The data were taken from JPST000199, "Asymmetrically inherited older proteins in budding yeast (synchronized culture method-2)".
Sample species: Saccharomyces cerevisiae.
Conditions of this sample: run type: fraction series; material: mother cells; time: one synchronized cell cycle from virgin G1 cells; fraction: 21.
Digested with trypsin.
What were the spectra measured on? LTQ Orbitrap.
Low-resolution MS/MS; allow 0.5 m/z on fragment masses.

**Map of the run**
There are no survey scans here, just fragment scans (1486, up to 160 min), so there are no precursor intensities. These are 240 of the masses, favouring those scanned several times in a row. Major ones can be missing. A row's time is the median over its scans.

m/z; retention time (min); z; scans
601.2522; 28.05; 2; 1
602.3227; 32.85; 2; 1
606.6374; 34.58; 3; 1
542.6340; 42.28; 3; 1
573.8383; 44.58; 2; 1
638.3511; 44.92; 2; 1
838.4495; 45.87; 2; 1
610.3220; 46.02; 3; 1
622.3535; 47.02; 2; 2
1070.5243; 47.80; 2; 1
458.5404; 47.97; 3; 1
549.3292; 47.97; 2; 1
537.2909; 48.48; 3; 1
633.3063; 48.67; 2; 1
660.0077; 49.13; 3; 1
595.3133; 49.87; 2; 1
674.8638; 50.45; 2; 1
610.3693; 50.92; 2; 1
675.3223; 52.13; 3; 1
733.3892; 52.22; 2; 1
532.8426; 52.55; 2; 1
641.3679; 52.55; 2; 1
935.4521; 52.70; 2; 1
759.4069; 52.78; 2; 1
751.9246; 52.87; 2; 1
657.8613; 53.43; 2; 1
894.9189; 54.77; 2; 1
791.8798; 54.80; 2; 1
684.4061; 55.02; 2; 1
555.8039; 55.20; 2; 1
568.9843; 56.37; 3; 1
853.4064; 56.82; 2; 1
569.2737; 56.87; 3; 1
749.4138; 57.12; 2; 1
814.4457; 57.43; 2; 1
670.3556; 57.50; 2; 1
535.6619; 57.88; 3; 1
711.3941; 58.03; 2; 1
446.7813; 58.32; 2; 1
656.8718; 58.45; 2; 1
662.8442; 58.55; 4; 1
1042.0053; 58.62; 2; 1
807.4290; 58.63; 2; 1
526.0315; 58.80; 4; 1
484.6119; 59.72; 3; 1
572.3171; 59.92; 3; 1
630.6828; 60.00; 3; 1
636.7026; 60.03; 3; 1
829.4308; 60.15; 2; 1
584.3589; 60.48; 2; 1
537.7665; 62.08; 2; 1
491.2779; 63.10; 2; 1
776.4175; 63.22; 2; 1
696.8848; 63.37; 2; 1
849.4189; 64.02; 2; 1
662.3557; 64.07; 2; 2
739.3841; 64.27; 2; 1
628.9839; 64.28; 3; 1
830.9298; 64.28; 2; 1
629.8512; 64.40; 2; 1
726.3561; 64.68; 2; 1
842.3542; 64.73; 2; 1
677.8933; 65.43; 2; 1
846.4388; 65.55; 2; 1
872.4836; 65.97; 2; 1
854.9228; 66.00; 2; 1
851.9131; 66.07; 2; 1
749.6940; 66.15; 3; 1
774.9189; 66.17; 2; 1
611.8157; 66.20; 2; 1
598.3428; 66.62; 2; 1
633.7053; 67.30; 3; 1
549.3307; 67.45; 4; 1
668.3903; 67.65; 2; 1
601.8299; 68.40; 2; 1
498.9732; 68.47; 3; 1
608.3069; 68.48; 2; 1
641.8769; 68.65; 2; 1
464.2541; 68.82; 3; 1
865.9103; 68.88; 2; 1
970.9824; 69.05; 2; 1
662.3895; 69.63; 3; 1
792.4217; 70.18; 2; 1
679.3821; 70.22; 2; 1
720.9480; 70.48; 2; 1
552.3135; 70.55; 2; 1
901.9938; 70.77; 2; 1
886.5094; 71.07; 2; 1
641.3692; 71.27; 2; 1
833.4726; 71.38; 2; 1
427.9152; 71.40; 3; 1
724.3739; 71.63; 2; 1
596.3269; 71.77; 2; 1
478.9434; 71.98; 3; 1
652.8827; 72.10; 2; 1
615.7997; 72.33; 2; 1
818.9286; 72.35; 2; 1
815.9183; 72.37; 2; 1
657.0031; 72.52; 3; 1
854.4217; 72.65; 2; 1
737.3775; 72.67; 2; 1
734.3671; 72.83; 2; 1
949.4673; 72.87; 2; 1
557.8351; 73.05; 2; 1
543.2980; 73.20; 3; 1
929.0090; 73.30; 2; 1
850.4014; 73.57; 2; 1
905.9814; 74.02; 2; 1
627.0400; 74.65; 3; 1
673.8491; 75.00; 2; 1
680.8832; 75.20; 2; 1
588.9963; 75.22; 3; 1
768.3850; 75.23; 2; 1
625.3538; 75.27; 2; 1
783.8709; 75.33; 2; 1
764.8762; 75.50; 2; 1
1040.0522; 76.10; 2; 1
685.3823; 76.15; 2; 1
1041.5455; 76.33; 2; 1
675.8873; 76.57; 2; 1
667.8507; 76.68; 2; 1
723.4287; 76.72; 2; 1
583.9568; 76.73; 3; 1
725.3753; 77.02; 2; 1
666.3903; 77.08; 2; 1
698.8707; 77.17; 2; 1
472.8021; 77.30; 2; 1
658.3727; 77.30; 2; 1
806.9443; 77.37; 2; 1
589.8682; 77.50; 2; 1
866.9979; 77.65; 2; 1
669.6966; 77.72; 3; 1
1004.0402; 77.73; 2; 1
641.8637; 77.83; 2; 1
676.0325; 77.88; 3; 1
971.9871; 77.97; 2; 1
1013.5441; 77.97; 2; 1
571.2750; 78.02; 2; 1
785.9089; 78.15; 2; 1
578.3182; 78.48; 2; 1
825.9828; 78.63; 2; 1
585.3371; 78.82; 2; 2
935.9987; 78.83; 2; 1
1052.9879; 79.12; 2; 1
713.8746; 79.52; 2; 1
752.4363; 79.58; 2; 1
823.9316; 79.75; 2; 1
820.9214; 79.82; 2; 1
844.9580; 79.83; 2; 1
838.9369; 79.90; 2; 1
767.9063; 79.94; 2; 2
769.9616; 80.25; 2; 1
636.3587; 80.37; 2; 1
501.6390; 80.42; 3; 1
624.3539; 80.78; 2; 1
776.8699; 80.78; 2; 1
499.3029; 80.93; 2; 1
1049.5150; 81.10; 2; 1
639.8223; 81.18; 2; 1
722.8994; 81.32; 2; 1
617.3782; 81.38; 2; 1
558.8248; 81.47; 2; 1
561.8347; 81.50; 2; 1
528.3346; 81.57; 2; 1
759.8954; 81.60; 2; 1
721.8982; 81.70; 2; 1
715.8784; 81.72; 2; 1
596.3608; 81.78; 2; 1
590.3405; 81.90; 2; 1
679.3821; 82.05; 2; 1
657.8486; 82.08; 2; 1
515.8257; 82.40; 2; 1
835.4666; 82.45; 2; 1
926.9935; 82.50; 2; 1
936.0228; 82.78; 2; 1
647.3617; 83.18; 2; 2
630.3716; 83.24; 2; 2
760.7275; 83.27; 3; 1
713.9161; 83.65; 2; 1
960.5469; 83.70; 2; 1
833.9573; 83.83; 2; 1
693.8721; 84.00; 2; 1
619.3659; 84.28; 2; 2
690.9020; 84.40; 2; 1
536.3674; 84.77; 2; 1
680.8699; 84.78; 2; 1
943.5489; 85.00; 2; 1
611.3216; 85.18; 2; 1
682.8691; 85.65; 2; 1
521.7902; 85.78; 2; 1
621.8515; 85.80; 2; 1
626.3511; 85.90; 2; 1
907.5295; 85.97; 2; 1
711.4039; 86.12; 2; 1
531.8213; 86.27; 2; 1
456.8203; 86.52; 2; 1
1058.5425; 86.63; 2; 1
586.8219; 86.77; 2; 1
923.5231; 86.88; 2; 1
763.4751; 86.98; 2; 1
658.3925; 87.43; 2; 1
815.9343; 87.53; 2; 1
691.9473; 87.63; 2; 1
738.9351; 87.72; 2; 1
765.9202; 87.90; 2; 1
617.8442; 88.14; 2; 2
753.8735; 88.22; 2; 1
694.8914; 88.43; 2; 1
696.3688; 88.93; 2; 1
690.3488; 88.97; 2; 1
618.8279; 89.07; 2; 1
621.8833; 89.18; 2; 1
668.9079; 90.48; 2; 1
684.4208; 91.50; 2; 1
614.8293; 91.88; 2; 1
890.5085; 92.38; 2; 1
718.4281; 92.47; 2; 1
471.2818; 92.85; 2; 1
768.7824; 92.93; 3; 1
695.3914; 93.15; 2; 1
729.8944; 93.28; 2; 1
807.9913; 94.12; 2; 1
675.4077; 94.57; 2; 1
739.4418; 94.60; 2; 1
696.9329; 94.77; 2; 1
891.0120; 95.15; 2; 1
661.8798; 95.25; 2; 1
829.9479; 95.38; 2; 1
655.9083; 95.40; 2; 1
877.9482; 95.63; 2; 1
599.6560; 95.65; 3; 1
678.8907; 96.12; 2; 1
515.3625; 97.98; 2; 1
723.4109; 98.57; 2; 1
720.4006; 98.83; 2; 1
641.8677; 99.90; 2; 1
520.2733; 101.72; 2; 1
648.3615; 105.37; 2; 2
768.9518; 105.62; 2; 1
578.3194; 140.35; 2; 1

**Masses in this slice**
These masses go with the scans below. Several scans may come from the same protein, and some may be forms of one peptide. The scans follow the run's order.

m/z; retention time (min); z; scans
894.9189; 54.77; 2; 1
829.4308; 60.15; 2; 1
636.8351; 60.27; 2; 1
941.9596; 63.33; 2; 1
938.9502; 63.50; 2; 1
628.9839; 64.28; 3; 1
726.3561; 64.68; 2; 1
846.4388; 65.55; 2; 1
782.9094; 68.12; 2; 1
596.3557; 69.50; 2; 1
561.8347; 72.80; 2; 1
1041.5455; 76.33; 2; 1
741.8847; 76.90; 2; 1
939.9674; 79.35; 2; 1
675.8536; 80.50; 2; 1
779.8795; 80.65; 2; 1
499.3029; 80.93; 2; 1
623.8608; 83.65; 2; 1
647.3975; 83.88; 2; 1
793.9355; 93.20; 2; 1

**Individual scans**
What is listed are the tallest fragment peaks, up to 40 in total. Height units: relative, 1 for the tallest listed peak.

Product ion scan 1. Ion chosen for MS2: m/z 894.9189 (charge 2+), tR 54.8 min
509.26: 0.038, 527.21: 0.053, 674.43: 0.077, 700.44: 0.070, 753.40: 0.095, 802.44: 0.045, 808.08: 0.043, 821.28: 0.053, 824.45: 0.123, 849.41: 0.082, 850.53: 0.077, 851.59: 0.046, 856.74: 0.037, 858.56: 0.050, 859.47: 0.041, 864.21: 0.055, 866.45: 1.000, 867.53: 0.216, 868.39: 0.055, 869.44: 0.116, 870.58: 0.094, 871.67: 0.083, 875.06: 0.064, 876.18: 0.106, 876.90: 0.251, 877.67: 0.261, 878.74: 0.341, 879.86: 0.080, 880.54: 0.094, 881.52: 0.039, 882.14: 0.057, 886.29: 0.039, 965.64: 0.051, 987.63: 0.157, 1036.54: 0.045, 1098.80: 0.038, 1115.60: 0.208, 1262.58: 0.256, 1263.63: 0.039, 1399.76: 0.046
Candidate sequences:
1. SSNTHFQYASTAYGVR (prob. 99%)
Source protein: NAD(+) kinase (UTR1, P21373)
Fragment annotation: 509.26 -> b5-H2O, 527.21 -> b5, 674.43 -> b6, 700.44 -> y12++, 753.40 -> y7, 802.44 -> b7, 824.45 -> y8, 987.63 -> y9, 1036.54 -> b9, 1115.60 -> y10, 1262.58 -> y11, 1263.63 -> y11 isotope, 1399.76 -> y12

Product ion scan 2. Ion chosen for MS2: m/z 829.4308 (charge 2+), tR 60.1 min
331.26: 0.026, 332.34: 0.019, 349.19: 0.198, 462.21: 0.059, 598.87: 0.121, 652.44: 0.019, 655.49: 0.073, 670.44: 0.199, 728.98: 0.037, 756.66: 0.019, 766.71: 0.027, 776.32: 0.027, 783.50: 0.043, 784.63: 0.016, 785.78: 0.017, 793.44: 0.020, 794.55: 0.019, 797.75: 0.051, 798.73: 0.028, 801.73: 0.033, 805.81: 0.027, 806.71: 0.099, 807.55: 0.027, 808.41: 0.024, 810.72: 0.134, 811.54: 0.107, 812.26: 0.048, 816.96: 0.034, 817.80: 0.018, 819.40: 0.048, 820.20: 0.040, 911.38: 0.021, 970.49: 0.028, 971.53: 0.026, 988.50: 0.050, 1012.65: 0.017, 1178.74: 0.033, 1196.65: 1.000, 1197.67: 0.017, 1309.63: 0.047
Candidate sequences:
1. NSFIPSTQIPHSTTK (prob. 98%)
Source protein: Transcriptional regulatory protein TOD6 (TOD6, P34219)
Fragment annotation: 349.19 -> b3 or y3, 462.21 -> b4, 598.87 -> y11++, 670.44 -> y6, 728.98 -> y13++, 783.50 -> y7, 784.63 -> y7 isotope, 911.38 -> y8, 970.49 -> b9-H2O, 988.50 -> b9, 1178.74 -> y11-H2O, 1196.65 -> y11, 1197.67 -> y11 isotope

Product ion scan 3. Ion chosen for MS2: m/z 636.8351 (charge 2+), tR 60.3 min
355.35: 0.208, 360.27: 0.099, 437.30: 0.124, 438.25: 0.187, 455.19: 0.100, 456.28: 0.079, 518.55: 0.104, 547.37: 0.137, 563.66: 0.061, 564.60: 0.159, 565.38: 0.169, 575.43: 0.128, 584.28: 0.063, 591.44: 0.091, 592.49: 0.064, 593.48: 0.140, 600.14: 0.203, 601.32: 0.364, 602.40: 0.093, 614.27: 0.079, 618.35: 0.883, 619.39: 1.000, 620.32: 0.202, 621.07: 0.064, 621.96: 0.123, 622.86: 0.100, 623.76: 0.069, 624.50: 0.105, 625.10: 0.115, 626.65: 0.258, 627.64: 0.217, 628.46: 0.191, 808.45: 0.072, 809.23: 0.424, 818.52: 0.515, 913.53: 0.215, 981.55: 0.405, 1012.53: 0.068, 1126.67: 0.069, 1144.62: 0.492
Candidate sequences:
1. KYYPVFDVNK (prob. 99%)
Source protein: DNA repair and recombination protein RDH54 (RDH54, P38086)
Fragment annotation: 360.27 -> y3, 437.30 -> b3-H2O, 438.25 -> b3-NH3, 455.19 -> b3, 818.52 -> y7, 913.53 -> b7, 981.55 -> y8, 1012.53 -> b8, 1144.62 -> y9

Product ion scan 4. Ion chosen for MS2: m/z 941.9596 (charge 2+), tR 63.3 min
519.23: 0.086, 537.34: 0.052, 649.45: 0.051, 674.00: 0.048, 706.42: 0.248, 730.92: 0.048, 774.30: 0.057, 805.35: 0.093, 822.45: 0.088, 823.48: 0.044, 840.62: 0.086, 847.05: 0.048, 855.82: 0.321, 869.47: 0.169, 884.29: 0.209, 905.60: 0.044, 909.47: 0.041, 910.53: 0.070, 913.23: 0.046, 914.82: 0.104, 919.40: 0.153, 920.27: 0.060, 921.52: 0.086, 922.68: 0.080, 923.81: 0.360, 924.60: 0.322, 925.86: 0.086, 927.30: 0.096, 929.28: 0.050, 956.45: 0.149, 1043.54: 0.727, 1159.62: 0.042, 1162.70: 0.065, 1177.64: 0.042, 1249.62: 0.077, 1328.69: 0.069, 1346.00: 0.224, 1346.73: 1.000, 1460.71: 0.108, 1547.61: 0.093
Candidate sequences:
1. TAYSNPSLSSYGNSTSIK[Label:13C(6)] (prob. 90%)
Source protein: Protein SAP1 (SAP1, P39955)
Fragment annotation: 519.23 -> b5-H2O, 537.34 -> b5, 674.00 -> y13++, 730.92 -> y14++, 774.30 -> y15++, 847.05 -> y16-H2O++, 855.82 -> y16++, 921.52 -> b9, 1162.70 -> y11, 1249.62 -> y12, 1328.69 -> y13-H2O, 1346.73 -> y13, 1460.71 -> y14, 1547.61 -> y15

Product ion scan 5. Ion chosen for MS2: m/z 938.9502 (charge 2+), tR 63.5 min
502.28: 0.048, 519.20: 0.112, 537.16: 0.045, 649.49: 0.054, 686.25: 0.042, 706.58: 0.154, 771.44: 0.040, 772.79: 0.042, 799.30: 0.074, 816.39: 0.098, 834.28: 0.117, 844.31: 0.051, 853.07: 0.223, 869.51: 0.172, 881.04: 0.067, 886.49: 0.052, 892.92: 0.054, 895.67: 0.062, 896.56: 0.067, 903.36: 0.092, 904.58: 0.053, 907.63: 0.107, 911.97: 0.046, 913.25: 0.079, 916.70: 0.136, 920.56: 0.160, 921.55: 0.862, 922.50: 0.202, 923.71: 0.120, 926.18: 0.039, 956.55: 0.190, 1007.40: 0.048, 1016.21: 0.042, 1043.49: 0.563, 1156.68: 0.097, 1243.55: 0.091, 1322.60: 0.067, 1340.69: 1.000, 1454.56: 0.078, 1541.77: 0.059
Compared with scan 4, the neutral mass is about 6.02 Da lighter. Shared peaks include scan 4's b5 and b9. Moved by the same mass: that scan's y11 to 1156.68, y12 to 1243.55, y13 to 1340.69, y14 to 1454.56, y15 to 1541.77.
Candidate sequences:
1. TAYSNPSLSSYGNSTSIK (prob. 99%)
Source protein: Protein SAP1 (SAP1, P39955)
Fragment annotation: 519.20 -> b5-H2O, 537.16 -> b5, 649.49 -> y6, 706.58 -> y7, 771.44 -> y15++, 816.39 -> b8-H2O, 834.28 -> b8, 853.07 -> y16++, 869.51 -> y8, 903.36 -> b9-H2O, 921.55 -> b9, 922.50 -> b9 isotope, 956.55 -> y9, 1043.49 -> y10, 1156.68 -> y11, 1243.55 -> y12, 1322.60 -> y13-H2O, 1340.69 -> y13, 1454.56 -> y14, 1541.77 -> y15

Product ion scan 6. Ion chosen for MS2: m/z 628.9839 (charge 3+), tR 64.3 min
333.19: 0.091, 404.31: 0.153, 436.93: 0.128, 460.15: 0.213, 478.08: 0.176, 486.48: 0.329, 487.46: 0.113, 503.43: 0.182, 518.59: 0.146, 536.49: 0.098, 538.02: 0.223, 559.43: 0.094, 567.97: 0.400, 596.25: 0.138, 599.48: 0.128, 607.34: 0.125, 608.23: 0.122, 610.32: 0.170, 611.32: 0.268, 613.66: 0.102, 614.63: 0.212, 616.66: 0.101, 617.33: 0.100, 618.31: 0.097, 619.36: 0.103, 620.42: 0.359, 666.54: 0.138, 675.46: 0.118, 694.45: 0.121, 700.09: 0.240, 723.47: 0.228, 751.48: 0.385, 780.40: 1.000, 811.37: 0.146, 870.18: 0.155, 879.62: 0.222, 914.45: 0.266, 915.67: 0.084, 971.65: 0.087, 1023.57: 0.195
Candidate sequences:
1. YSHVPQVC[Carbamidomethyl]YGSALQAAK[Label:13C(6)] (prob. 90%)
Source protein: SED5-binding protein 3 (SFB3, P38810)
Fragment annotation: 486.48 -> b8++, 536.49 -> y5, 538.02 -> y10++, 567.97 -> b9++, 596.25 -> b10++, 607.34 -> y6, 675.46 -> b12++, 694.45 -> y7, 700.09 -> y13++, 751.48 -> y8, 811.37 -> b7, 914.45 -> y9

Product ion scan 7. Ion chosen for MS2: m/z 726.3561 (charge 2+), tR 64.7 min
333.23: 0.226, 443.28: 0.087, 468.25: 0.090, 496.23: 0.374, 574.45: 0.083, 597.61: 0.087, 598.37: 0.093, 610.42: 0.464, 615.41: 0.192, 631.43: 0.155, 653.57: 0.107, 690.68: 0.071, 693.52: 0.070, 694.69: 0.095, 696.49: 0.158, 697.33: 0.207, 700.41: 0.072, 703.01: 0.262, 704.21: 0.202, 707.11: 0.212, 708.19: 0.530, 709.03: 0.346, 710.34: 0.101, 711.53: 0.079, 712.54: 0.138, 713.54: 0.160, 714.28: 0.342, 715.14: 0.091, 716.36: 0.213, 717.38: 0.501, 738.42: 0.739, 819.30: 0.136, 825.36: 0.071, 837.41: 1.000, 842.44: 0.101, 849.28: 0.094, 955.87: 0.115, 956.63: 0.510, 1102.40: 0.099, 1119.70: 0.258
Candidate sequences: no peptide assigned

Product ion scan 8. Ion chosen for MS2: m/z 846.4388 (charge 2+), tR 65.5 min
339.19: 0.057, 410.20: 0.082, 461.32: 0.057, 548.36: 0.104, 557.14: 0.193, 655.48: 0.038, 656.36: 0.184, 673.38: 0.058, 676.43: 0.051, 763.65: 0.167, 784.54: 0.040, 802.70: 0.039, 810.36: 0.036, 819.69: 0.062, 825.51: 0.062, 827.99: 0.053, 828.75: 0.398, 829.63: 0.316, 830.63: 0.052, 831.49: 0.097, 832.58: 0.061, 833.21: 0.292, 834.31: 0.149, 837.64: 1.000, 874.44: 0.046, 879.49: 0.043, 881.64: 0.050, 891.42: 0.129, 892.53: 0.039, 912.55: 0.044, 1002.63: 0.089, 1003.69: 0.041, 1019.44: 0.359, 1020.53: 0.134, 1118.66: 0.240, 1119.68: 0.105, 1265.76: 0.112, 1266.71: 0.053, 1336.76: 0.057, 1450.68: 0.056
Candidate sequences:
1. QLNAFVQQSQSSLNK (prob. 99%)
Source protein: Conserved oligomeric Golgi complex subunit 4 (COG4, Q06096)
Fragment annotation: 339.19 -> b3-NH3, 410.20 -> b4-NH3, 461.32 -> y4, 548.36 -> y5, 655.48 -> b6-H2O, 656.36 -> b6-NH3, 673.38 -> b6, 676.43 -> y6, 784.54 -> b7-NH3, 837.64 -> precursor-H2O++, 874.44 -> y8-NH3, 891.42 -> y8, 892.53 -> y8 isotope, 912.55 -> b8-NH3, 1002.63 -> y9-NH3, 1003.69 -> y9-NH3 isotope, 1019.44 -> y9, 1020.53 -> y9 isotope, 1118.66 -> y10, 1119.68 -> y10 isotope, 1265.76 -> y11, 1266.71 -> y11 isotope, 1336.76 -> y12, 1450.68 -> y13

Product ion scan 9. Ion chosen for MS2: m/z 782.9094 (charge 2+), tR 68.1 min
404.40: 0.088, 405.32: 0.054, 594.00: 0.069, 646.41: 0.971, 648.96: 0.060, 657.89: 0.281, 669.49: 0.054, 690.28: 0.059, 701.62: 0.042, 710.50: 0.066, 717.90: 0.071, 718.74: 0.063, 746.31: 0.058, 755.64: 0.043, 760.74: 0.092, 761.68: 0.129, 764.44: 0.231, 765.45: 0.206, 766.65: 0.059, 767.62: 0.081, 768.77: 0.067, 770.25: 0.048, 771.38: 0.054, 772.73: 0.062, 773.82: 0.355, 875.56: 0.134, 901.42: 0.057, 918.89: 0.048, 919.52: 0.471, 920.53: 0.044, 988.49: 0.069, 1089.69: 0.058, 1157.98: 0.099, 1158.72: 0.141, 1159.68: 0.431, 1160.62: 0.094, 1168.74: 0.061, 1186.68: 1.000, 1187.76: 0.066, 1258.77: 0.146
Candidate sequences:
1. YSKPTLNDPNLFR (prob. 99%)
Source protein: Succinate-semialdehyde dehydrogenase [NADP(+)] (UGA2, P38067)
Fragment annotation: 594.00 -> y10++, 646.41 -> y5, 648.96 -> y11-H2O++, 657.89 -> y11++, 701.62 -> y12++, 773.82 -> precursor-H2O++, 875.56 -> y7, 901.42 -> b8-H2O, 919.52 -> b8, 920.53 -> b8 isotope, 1089.69 -> y9, 1168.74 -> y10-H2O, 1186.68 -> y10, 1187.76 -> y10 isotope

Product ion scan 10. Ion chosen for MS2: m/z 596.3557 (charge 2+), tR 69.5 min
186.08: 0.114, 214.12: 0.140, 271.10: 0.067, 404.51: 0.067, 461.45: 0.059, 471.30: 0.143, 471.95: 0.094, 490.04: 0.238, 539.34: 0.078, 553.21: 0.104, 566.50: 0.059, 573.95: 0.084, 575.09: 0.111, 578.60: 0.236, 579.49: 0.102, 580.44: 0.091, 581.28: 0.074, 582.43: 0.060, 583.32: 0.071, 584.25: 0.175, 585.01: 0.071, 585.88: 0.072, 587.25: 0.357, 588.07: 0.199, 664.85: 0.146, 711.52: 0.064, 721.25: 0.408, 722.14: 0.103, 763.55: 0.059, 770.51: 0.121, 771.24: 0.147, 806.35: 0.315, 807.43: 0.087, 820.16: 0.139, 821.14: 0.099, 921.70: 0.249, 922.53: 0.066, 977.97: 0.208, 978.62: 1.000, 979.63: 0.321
Candidate sequences:
1. NVGPITSLTVGK[Label:13C(6)] (prob. 70%)
Source protein: Protein CFT1 (CFT1, Q06632), if the peptide is right
Fragment annotation: 186.08 -> a2, 214.12 -> b2, 271.10 -> b3, 461.45 -> y9++, 490.04 -> y10++, 539.34 -> y11++, 587.25 -> precursor-H2O++, 711.52 -> y7, 921.70 -> y9, 922.53 -> y9 isotope, 978.62 -> y10, 979.63 -> y10 isotope

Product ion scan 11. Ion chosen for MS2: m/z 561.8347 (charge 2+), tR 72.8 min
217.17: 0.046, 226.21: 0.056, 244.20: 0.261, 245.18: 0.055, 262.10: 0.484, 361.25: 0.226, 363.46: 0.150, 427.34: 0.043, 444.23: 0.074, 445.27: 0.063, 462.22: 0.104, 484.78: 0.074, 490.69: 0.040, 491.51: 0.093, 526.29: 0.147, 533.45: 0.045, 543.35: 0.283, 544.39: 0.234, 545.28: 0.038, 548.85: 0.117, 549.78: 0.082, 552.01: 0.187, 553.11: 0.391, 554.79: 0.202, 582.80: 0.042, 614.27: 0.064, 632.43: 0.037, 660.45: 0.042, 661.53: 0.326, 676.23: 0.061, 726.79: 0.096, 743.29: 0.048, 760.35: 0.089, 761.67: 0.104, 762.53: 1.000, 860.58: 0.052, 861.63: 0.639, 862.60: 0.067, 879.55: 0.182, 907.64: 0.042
Candidate sequences:
1. FNVTVAQLPK[Label:13C(6)] (prob. 99%)
Source protein: CDP-diacylglycerol--serine O-phosphatidyltransferase (CHO1, P08456)
Fragment annotation: 244.20 -> b2-H2O, 262.10 -> b2, 361.25 -> b3, 363.46 -> y3, 444.23 -> b4-H2O, 462.22 -> b4, 491.51 -> y4, 533.45 -> a5, 543.35 -> b5-H2O, 553.11 -> precursor-H2O++, 614.27 -> b6-H2O, 632.43 -> b6, 661.53 -> y6, 743.29 -> b7-NH3, 760.35 -> b7, 762.53 -> y7, 861.63 -> y8, 862.60 -> y8 isotope

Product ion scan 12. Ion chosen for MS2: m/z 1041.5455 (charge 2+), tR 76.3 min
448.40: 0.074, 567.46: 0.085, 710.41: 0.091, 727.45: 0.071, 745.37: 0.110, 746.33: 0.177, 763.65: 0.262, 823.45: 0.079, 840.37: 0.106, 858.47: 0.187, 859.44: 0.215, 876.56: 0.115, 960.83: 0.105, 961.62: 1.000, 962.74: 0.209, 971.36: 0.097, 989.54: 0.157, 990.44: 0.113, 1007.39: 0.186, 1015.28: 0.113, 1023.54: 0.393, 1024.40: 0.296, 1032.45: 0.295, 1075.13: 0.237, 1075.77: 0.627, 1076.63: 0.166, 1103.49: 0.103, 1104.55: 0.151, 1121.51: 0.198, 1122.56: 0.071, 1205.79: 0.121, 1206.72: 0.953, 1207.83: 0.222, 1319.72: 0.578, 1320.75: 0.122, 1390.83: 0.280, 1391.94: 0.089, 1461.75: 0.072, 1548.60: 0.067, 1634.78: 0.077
Candidate sequences:
1. QGSSSSSAAIMNPTPVLTVTK[Label:13C(6)] (prob. 90%)
Source protein: Serine/threonine-protein phosphatase 2A 56 kDa regulatory subunit delta isoform (RTS1, P38903)
Fragment annotation: 567.46 -> y5, 745.37 -> b9-H2O, 746.33 -> b9-NH3, 763.65 -> y7, 858.47 -> b10-H2O, 859.44 -> b10-NH3, 876.56 -> b10, 961.62 -> y9, 962.74 -> y9 isotope, 989.54 -> b11-H2O, 1007.39 -> b11, 1032.45 -> precursor-H2O++, 1075.77 -> y10, 1076.63 -> y10 isotope, 1103.49 -> b12-H2O, 1104.55 -> b12-NH3, 1121.51 -> b12, 1122.56 -> b12 isotope, 1206.72 -> y11, 1207.83 -> y11 isotope, 1319.72 -> y12, 1320.75 -> y12 isotope, 1390.83 -> y13, 1391.94 -> y13 isotope, 1461.75 -> y14

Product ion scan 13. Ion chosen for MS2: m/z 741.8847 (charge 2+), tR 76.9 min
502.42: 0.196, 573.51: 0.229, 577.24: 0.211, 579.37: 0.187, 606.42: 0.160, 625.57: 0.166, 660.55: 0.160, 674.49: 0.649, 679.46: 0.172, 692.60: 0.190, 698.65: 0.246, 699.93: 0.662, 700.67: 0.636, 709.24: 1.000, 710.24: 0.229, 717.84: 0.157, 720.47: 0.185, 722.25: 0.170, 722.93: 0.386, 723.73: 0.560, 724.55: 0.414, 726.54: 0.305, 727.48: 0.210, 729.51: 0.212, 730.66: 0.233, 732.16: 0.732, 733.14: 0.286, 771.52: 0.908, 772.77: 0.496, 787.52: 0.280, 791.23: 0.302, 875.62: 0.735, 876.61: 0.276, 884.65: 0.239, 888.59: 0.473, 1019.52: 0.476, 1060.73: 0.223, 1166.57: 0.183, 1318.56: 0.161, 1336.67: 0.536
Candidate sequences:
1. SGATFMTITNGAAIK (prob. 99%)
Source protein: Uracil-DNA glycosylase (UNG1, P12887)
Fragment annotation: 573.51 -> y6, 577.24 -> b6-H2O, 625.57 -> y12-H2O++, 674.49 -> y7, 698.65 -> y14++, 787.52 -> y8, 888.59 -> y9, 1019.52 -> y10, 1166.57 -> y11, 1336.67 -> b14

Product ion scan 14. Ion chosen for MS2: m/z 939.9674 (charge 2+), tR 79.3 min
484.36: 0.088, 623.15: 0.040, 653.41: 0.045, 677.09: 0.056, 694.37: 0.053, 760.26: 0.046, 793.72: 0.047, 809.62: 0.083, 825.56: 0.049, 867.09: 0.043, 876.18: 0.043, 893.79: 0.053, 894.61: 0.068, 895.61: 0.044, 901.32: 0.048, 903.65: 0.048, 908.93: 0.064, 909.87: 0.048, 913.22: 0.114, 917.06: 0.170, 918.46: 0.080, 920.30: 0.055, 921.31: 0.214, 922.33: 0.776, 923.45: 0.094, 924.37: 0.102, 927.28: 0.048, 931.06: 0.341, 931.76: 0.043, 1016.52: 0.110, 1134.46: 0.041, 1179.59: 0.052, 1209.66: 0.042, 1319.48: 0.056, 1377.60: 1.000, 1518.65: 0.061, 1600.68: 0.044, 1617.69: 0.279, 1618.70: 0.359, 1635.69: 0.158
Candidate sequences:
1. QTSGKPTYSFEYFVPK (prob. 99%)
Source protein: Methylenetetrahydrofolate reductase 2 (MET13, P53128)
Fragment annotation: 484.36 -> b5-H2O, 653.41 -> y5, 825.56 -> y14++, 876.18 -> y15++, 931.06 -> precursor-H2O++, 1016.52 -> y8, 1179.59 -> y9, 1209.66 -> b11-NH3, 1377.60 -> y11, 1518.65 -> b13-H2O, 1617.69 -> b14-H2O, 1618.70 -> b14-NH3, 1635.69 -> b14

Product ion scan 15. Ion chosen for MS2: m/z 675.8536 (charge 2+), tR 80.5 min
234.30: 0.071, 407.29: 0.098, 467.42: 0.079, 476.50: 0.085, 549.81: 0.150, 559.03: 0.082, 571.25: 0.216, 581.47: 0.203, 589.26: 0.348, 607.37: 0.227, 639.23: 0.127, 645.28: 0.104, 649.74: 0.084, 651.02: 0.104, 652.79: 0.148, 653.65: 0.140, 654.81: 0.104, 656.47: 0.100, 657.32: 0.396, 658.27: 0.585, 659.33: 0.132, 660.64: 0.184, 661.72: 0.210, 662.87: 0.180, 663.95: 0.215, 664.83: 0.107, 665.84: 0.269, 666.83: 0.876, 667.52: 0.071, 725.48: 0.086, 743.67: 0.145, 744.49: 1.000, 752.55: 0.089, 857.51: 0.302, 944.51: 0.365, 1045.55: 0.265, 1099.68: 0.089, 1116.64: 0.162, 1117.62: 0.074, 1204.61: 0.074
Candidate sequences:
1. SFATSIYNNLSK[Label:13C(6)] (prob. 99%)
Source protein: eIF-2-alpha kinase GCN2 (GCN2, P15442)
Fragment annotation: 407.29 -> b4, 467.42 -> y4, 549.81 -> y10-H2O++, 559.03 -> y10++, 581.47 -> y5, 589.26 -> b6-H2O, 607.37 -> b6, 666.83 -> precursor-H2O++, 744.49 -> y6, 857.51 -> y7, 944.51 -> y8, 1045.55 -> y9, 1099.68 -> y10-NH3, 1116.64 -> y10, 1117.62 -> y10 isotope

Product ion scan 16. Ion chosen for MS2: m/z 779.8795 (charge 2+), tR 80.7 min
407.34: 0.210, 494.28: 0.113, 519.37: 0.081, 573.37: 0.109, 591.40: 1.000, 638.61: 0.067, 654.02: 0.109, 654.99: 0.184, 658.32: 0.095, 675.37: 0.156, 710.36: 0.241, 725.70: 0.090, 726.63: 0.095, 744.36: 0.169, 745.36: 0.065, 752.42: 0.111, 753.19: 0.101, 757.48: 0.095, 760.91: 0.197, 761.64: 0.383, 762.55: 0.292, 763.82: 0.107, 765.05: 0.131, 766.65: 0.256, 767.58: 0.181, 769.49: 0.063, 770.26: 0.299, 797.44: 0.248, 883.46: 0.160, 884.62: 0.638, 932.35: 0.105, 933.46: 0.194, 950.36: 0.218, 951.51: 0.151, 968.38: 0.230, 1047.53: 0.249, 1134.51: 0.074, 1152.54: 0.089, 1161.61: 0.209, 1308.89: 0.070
Candidate sequences:
1. YSFNYSSLPSPYK[Label:13C(6)] (prob. 99%)
Source protein: Nucleoporin NUP60 (NUP60, P39705)
Fragment annotation: 494.28 -> b4-H2O, 654.99 -> y11++, 658.32 -> b5-NH3, 675.37 -> b5, 710.36 -> y6, 744.36 -> b6-H2O, 797.44 -> y7, 884.62 -> y8, 1047.53 -> y9, 1161.61 -> y10, 1308.89 -> y11

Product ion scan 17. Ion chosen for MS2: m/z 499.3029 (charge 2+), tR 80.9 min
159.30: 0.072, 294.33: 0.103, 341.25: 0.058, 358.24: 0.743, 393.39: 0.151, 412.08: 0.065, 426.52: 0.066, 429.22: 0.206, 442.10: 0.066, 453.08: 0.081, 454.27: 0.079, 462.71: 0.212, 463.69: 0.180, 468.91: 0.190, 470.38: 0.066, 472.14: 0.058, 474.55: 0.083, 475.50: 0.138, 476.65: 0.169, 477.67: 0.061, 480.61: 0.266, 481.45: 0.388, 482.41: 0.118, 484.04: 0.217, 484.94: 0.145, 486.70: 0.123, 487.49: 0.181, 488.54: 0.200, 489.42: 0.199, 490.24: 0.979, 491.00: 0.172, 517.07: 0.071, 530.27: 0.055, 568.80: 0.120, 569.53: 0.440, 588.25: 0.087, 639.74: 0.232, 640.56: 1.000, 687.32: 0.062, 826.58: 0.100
Candidate sequences: not identified

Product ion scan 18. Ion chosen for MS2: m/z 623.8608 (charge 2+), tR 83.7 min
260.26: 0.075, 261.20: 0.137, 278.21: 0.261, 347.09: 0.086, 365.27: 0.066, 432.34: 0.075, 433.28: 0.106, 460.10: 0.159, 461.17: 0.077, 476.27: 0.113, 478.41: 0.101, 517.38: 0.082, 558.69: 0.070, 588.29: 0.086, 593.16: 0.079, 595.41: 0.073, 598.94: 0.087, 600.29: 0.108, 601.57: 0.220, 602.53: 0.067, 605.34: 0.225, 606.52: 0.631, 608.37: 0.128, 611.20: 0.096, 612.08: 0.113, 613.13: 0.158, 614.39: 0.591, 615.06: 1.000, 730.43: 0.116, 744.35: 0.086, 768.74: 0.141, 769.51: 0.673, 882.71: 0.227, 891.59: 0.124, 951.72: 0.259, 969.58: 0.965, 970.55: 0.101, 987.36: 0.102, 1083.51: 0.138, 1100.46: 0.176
Candidate sequences:
1. YNSIYQVLIK[Label:13C(6)] (prob. 99%)
Source protein: Nucleolar pre-ribosomal-associated protein 1 (URB1, P34241)
Fragment annotation: 260.26 -> b2-H2O, 261.20 -> b2-NH3, 278.21 -> b2, 347.09 -> b3-H2O, 365.27 -> b3, 460.10 -> b4-H2O, 478.41 -> y4 or b4, 606.52 -> y5, 615.06 -> precursor-H2O++, 769.51 -> y6, 882.71 -> y7, 951.72 -> y8-H2O, 969.58 -> y8, 970.55 -> y8 isotope, 1083.51 -> y9

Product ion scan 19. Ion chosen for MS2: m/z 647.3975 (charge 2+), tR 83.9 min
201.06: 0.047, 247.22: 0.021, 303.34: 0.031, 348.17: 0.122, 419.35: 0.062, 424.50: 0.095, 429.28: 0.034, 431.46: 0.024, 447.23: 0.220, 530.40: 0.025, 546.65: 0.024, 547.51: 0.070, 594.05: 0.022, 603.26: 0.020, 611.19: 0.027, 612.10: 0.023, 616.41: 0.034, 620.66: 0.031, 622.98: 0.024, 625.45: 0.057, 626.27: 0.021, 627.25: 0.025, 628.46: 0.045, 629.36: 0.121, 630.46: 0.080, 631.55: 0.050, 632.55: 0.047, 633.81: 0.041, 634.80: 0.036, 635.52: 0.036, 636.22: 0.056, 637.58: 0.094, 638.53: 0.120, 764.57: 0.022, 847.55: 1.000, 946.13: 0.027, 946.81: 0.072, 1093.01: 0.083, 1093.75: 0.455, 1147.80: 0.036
Candidate sequences:
1. TVFVPLTVGGGIK[Label:13C(6)] (prob. 80%)
Source protein: Imidazole glycerol phosphate synthase hisHF (HIS7, P33734), if the peptide is right
Fragment annotation: 201.06 -> b2, 348.17 -> b3, 424.50 -> y9++, 429.28 -> b4-H2O, 447.23 -> b4, 547.51 -> y11++, 629.36 -> a6, 637.58 -> y7, 638.53 -> precursor-H2O++, 847.55 -> y9, 946.81 -> y10, 1093.75 -> y11

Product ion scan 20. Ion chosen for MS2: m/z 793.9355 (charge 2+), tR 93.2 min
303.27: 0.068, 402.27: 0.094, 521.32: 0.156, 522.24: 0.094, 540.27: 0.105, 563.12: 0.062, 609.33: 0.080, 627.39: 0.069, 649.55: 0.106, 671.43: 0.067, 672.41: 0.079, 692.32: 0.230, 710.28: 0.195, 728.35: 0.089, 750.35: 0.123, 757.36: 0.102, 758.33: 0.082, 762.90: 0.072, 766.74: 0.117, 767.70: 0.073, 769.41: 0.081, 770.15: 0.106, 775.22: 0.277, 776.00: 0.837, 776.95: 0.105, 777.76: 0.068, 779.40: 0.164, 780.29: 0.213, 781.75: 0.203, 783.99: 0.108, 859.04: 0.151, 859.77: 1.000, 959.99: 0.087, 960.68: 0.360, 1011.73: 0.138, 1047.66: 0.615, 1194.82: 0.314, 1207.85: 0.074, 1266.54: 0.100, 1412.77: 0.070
Candidate sequences:
1. SSAFFSTPIQLVQR[Label:13C(6)] (prob. 99%)
Source protein: RHO1 GDP-GTP exchange protein 2 (ROM2, P51862)
Fragment annotation: 521.32 -> y4, 540.27 -> b5, 609.33 -> b6-H2O, 627.39 -> b6, 649.55 -> y5, 671.43 -> y11++, 710.28 -> b7-H2O, 728.35 -> b7, 750.35 -> y13++, 859.77 -> y7, 960.68 -> y8, 1047.66 -> y9, 1194.82 -> y10, 1412.77 -> y12

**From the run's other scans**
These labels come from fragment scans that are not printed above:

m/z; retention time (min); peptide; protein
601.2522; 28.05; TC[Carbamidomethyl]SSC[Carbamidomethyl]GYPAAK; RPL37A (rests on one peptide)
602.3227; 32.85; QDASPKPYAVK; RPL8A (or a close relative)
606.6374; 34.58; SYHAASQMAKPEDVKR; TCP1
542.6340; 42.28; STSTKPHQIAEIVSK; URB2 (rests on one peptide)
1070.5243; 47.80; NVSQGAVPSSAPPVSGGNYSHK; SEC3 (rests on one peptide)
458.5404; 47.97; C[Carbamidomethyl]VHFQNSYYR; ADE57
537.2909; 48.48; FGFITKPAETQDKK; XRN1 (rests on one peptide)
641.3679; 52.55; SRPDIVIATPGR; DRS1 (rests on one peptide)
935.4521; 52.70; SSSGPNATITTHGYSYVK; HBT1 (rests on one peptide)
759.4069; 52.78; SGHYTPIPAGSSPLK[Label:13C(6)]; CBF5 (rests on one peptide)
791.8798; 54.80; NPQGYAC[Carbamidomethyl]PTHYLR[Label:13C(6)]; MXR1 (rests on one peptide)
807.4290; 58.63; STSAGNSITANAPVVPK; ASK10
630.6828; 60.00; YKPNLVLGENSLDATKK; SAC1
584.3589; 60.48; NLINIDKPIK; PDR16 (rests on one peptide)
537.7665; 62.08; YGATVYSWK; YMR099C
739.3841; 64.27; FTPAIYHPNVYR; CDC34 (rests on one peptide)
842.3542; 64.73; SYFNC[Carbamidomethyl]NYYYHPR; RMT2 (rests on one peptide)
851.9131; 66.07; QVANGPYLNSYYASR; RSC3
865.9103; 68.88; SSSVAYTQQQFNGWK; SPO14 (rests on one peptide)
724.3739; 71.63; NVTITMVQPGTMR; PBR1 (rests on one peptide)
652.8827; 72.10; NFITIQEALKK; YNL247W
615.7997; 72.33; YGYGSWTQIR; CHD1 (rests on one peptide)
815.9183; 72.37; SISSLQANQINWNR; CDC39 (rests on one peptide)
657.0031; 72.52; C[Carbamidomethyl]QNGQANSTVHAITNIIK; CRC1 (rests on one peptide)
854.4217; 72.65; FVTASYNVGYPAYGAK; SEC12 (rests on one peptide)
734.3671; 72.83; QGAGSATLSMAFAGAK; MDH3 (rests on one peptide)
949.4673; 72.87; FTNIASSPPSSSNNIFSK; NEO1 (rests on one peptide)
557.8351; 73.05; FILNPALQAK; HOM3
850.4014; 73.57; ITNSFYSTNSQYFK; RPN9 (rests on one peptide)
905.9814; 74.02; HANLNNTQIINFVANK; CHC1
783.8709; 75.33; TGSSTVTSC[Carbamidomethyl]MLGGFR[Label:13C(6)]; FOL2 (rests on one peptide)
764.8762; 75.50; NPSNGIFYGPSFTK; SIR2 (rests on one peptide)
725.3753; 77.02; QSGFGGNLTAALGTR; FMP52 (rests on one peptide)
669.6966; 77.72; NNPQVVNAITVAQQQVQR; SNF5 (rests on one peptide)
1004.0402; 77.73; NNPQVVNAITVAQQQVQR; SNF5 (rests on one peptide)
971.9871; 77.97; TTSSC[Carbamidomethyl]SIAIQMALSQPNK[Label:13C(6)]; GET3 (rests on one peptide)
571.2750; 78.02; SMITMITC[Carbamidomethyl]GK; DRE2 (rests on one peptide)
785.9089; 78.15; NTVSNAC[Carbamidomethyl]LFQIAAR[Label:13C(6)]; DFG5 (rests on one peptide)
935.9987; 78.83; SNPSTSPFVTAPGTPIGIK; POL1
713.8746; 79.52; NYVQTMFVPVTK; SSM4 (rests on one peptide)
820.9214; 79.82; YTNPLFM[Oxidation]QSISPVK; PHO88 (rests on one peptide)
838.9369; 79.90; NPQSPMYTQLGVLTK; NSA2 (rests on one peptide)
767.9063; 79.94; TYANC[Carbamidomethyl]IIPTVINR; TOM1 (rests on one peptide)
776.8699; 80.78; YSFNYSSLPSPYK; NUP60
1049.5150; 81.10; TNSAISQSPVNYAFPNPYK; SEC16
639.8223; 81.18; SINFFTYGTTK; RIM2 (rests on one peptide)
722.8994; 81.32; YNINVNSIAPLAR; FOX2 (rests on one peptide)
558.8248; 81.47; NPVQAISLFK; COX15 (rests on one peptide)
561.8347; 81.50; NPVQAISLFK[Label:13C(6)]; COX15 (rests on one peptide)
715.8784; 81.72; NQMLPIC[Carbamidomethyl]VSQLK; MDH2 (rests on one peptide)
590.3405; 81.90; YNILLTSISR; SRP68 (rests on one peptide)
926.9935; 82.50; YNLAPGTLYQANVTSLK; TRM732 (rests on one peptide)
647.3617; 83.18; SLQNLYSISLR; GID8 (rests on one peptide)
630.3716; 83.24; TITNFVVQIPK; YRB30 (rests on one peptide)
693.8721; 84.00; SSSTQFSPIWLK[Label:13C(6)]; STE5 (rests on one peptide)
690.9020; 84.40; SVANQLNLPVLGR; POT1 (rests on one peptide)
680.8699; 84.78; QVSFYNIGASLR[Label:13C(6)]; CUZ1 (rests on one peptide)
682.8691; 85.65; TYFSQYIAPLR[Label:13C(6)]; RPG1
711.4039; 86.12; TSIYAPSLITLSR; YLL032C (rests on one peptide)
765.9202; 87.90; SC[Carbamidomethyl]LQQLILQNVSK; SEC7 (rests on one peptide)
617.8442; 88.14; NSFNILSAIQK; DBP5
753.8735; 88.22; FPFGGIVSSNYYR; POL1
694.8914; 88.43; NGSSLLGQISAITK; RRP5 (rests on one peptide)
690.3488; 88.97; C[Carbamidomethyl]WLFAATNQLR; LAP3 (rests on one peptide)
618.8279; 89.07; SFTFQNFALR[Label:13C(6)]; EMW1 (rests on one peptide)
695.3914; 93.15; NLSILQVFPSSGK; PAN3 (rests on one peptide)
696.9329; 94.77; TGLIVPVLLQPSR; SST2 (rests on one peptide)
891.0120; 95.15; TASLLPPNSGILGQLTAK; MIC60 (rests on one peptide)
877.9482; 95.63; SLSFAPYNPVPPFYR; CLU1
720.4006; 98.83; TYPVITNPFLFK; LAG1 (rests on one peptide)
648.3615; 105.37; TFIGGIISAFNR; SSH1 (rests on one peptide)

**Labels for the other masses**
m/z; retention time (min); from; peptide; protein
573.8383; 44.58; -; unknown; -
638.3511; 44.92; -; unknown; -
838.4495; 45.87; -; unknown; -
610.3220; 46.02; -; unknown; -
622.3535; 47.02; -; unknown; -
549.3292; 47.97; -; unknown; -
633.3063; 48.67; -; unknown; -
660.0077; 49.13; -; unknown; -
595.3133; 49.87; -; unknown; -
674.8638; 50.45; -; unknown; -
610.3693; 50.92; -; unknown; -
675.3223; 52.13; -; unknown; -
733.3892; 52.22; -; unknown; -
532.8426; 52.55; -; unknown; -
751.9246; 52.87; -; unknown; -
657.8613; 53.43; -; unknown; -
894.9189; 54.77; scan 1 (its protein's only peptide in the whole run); SSNTHFQYASTAYGVR; UTR1 (rests on one peptide)
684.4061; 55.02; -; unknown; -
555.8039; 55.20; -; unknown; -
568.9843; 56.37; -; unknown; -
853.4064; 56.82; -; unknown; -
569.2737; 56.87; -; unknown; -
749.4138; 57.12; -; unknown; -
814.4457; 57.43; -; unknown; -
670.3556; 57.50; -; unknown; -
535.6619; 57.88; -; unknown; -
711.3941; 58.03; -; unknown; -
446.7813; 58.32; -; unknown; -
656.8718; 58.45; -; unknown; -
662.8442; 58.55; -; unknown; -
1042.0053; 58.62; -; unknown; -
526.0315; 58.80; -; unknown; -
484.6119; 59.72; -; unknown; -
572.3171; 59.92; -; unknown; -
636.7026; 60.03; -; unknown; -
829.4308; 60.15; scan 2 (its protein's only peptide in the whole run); NSFIPSTQIPHSTTK; TOD6 (rests on one peptide)
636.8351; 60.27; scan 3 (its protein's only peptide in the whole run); KYYPVFDVNK; RDH54 (rests on one peptide)
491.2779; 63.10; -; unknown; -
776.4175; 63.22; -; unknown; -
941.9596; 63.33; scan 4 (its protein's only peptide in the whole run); TAYSNPSLSSYGNSTSIK[Label:13C(6)]; SAP1 (rests on one peptide)
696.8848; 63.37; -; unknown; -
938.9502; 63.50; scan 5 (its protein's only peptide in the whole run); TAYSNPSLSSYGNSTSIK; SAP1 (rests on one peptide)
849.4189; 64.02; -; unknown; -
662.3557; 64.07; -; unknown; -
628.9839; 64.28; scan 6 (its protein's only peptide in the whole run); YSHVPQVC[Carbamidomethyl]YGSALQAAK[Label:13C(6)]; SFB3 (rests on one peptide)
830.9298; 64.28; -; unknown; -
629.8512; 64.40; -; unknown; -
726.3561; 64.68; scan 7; unknown; -
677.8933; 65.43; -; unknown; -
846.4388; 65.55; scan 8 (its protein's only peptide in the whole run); QLNAFVQQSQSSLNK; COG4 (rests on one peptide)
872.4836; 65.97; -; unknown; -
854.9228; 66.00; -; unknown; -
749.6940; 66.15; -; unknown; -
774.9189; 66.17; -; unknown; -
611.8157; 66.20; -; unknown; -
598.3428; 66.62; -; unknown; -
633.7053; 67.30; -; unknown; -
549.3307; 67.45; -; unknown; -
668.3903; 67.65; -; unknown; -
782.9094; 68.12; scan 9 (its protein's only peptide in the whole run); YSKPTLNDPNLFR; UGA2 (rests on one peptide)
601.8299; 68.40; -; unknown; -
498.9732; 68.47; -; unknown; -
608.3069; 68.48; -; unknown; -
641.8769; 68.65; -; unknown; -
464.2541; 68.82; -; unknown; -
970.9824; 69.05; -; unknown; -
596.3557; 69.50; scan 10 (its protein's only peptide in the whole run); NVGPITSLTVGK[Label:13C(6)] (uncertain); CFT1, if the peptide is right (rests on one peptide)
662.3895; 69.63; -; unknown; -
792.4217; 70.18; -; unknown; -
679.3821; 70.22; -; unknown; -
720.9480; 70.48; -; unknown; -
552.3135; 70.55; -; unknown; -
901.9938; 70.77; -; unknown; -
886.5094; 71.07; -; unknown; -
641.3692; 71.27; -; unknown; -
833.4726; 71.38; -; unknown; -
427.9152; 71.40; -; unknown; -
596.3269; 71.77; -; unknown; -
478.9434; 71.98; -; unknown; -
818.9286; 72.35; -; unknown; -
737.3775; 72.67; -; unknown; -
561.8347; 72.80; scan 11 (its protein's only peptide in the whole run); FNVTVAQLPK[Label:13C(6)]; CHO1 (rests on one peptide)
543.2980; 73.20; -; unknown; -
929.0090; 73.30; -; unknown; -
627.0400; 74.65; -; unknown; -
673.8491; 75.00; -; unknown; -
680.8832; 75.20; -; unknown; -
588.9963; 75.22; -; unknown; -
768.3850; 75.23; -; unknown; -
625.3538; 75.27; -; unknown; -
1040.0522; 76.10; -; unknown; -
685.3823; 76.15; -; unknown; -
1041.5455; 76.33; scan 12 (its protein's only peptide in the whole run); QGSSSSSAAIMNPTPVLTVTK[Label:13C(6)]; RTS1 (rests on one peptide)
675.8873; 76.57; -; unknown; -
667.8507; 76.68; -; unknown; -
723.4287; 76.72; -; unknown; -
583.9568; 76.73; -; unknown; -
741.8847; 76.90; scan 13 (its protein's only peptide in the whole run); SGATFMTITNGAAIK; UNG1 (rests on one peptide)
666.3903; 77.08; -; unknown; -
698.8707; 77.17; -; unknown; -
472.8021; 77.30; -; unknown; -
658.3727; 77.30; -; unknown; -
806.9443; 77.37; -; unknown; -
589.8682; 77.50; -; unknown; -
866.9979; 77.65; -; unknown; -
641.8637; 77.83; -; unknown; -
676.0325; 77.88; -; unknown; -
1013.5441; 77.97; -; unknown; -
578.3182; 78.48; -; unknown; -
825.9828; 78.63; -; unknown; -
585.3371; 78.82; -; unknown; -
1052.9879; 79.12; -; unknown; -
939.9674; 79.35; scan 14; QTSGKPTYSFEYFVPK; MET13
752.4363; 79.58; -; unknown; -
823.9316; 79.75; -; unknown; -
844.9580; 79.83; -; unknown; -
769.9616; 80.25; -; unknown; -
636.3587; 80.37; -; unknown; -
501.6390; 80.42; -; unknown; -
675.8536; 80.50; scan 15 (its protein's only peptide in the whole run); SFATSIYNNLSK[Label:13C(6)]; GCN2 (rests on one peptide)
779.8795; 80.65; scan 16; YSFNYSSLPSPYK[Label:13C(6)]; NUP60
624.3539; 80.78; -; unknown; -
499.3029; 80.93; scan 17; unknown; -
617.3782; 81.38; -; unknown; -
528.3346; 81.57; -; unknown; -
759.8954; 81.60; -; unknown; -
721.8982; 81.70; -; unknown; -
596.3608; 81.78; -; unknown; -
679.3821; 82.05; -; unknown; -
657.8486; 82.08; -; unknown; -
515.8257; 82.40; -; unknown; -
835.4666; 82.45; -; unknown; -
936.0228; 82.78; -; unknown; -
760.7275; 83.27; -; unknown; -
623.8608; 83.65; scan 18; YNSIYQVLIK[Label:13C(6)]; URB1
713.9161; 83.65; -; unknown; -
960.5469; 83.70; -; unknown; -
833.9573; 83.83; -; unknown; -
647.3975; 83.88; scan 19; TVFVPLTVGGGIK[Label:13C(6)] (uncertain); HIS7, if the peptide is right
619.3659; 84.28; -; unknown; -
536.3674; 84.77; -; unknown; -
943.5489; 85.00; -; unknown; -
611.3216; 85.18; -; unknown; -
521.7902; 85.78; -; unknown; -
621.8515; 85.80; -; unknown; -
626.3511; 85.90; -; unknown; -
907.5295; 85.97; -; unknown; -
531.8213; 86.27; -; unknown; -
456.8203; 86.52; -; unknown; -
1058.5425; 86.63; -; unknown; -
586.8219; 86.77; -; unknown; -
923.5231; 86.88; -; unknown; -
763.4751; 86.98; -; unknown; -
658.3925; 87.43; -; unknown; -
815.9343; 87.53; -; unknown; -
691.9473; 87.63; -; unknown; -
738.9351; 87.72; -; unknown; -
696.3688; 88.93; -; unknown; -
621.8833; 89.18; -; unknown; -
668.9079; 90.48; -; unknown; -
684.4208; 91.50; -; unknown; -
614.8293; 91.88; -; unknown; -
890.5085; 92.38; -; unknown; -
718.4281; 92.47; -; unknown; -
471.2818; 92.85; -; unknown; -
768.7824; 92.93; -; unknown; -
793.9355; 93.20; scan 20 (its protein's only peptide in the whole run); SSAFFSTPIQLVQR[Label:13C(6)]; ROM2 (rests on one peptide)
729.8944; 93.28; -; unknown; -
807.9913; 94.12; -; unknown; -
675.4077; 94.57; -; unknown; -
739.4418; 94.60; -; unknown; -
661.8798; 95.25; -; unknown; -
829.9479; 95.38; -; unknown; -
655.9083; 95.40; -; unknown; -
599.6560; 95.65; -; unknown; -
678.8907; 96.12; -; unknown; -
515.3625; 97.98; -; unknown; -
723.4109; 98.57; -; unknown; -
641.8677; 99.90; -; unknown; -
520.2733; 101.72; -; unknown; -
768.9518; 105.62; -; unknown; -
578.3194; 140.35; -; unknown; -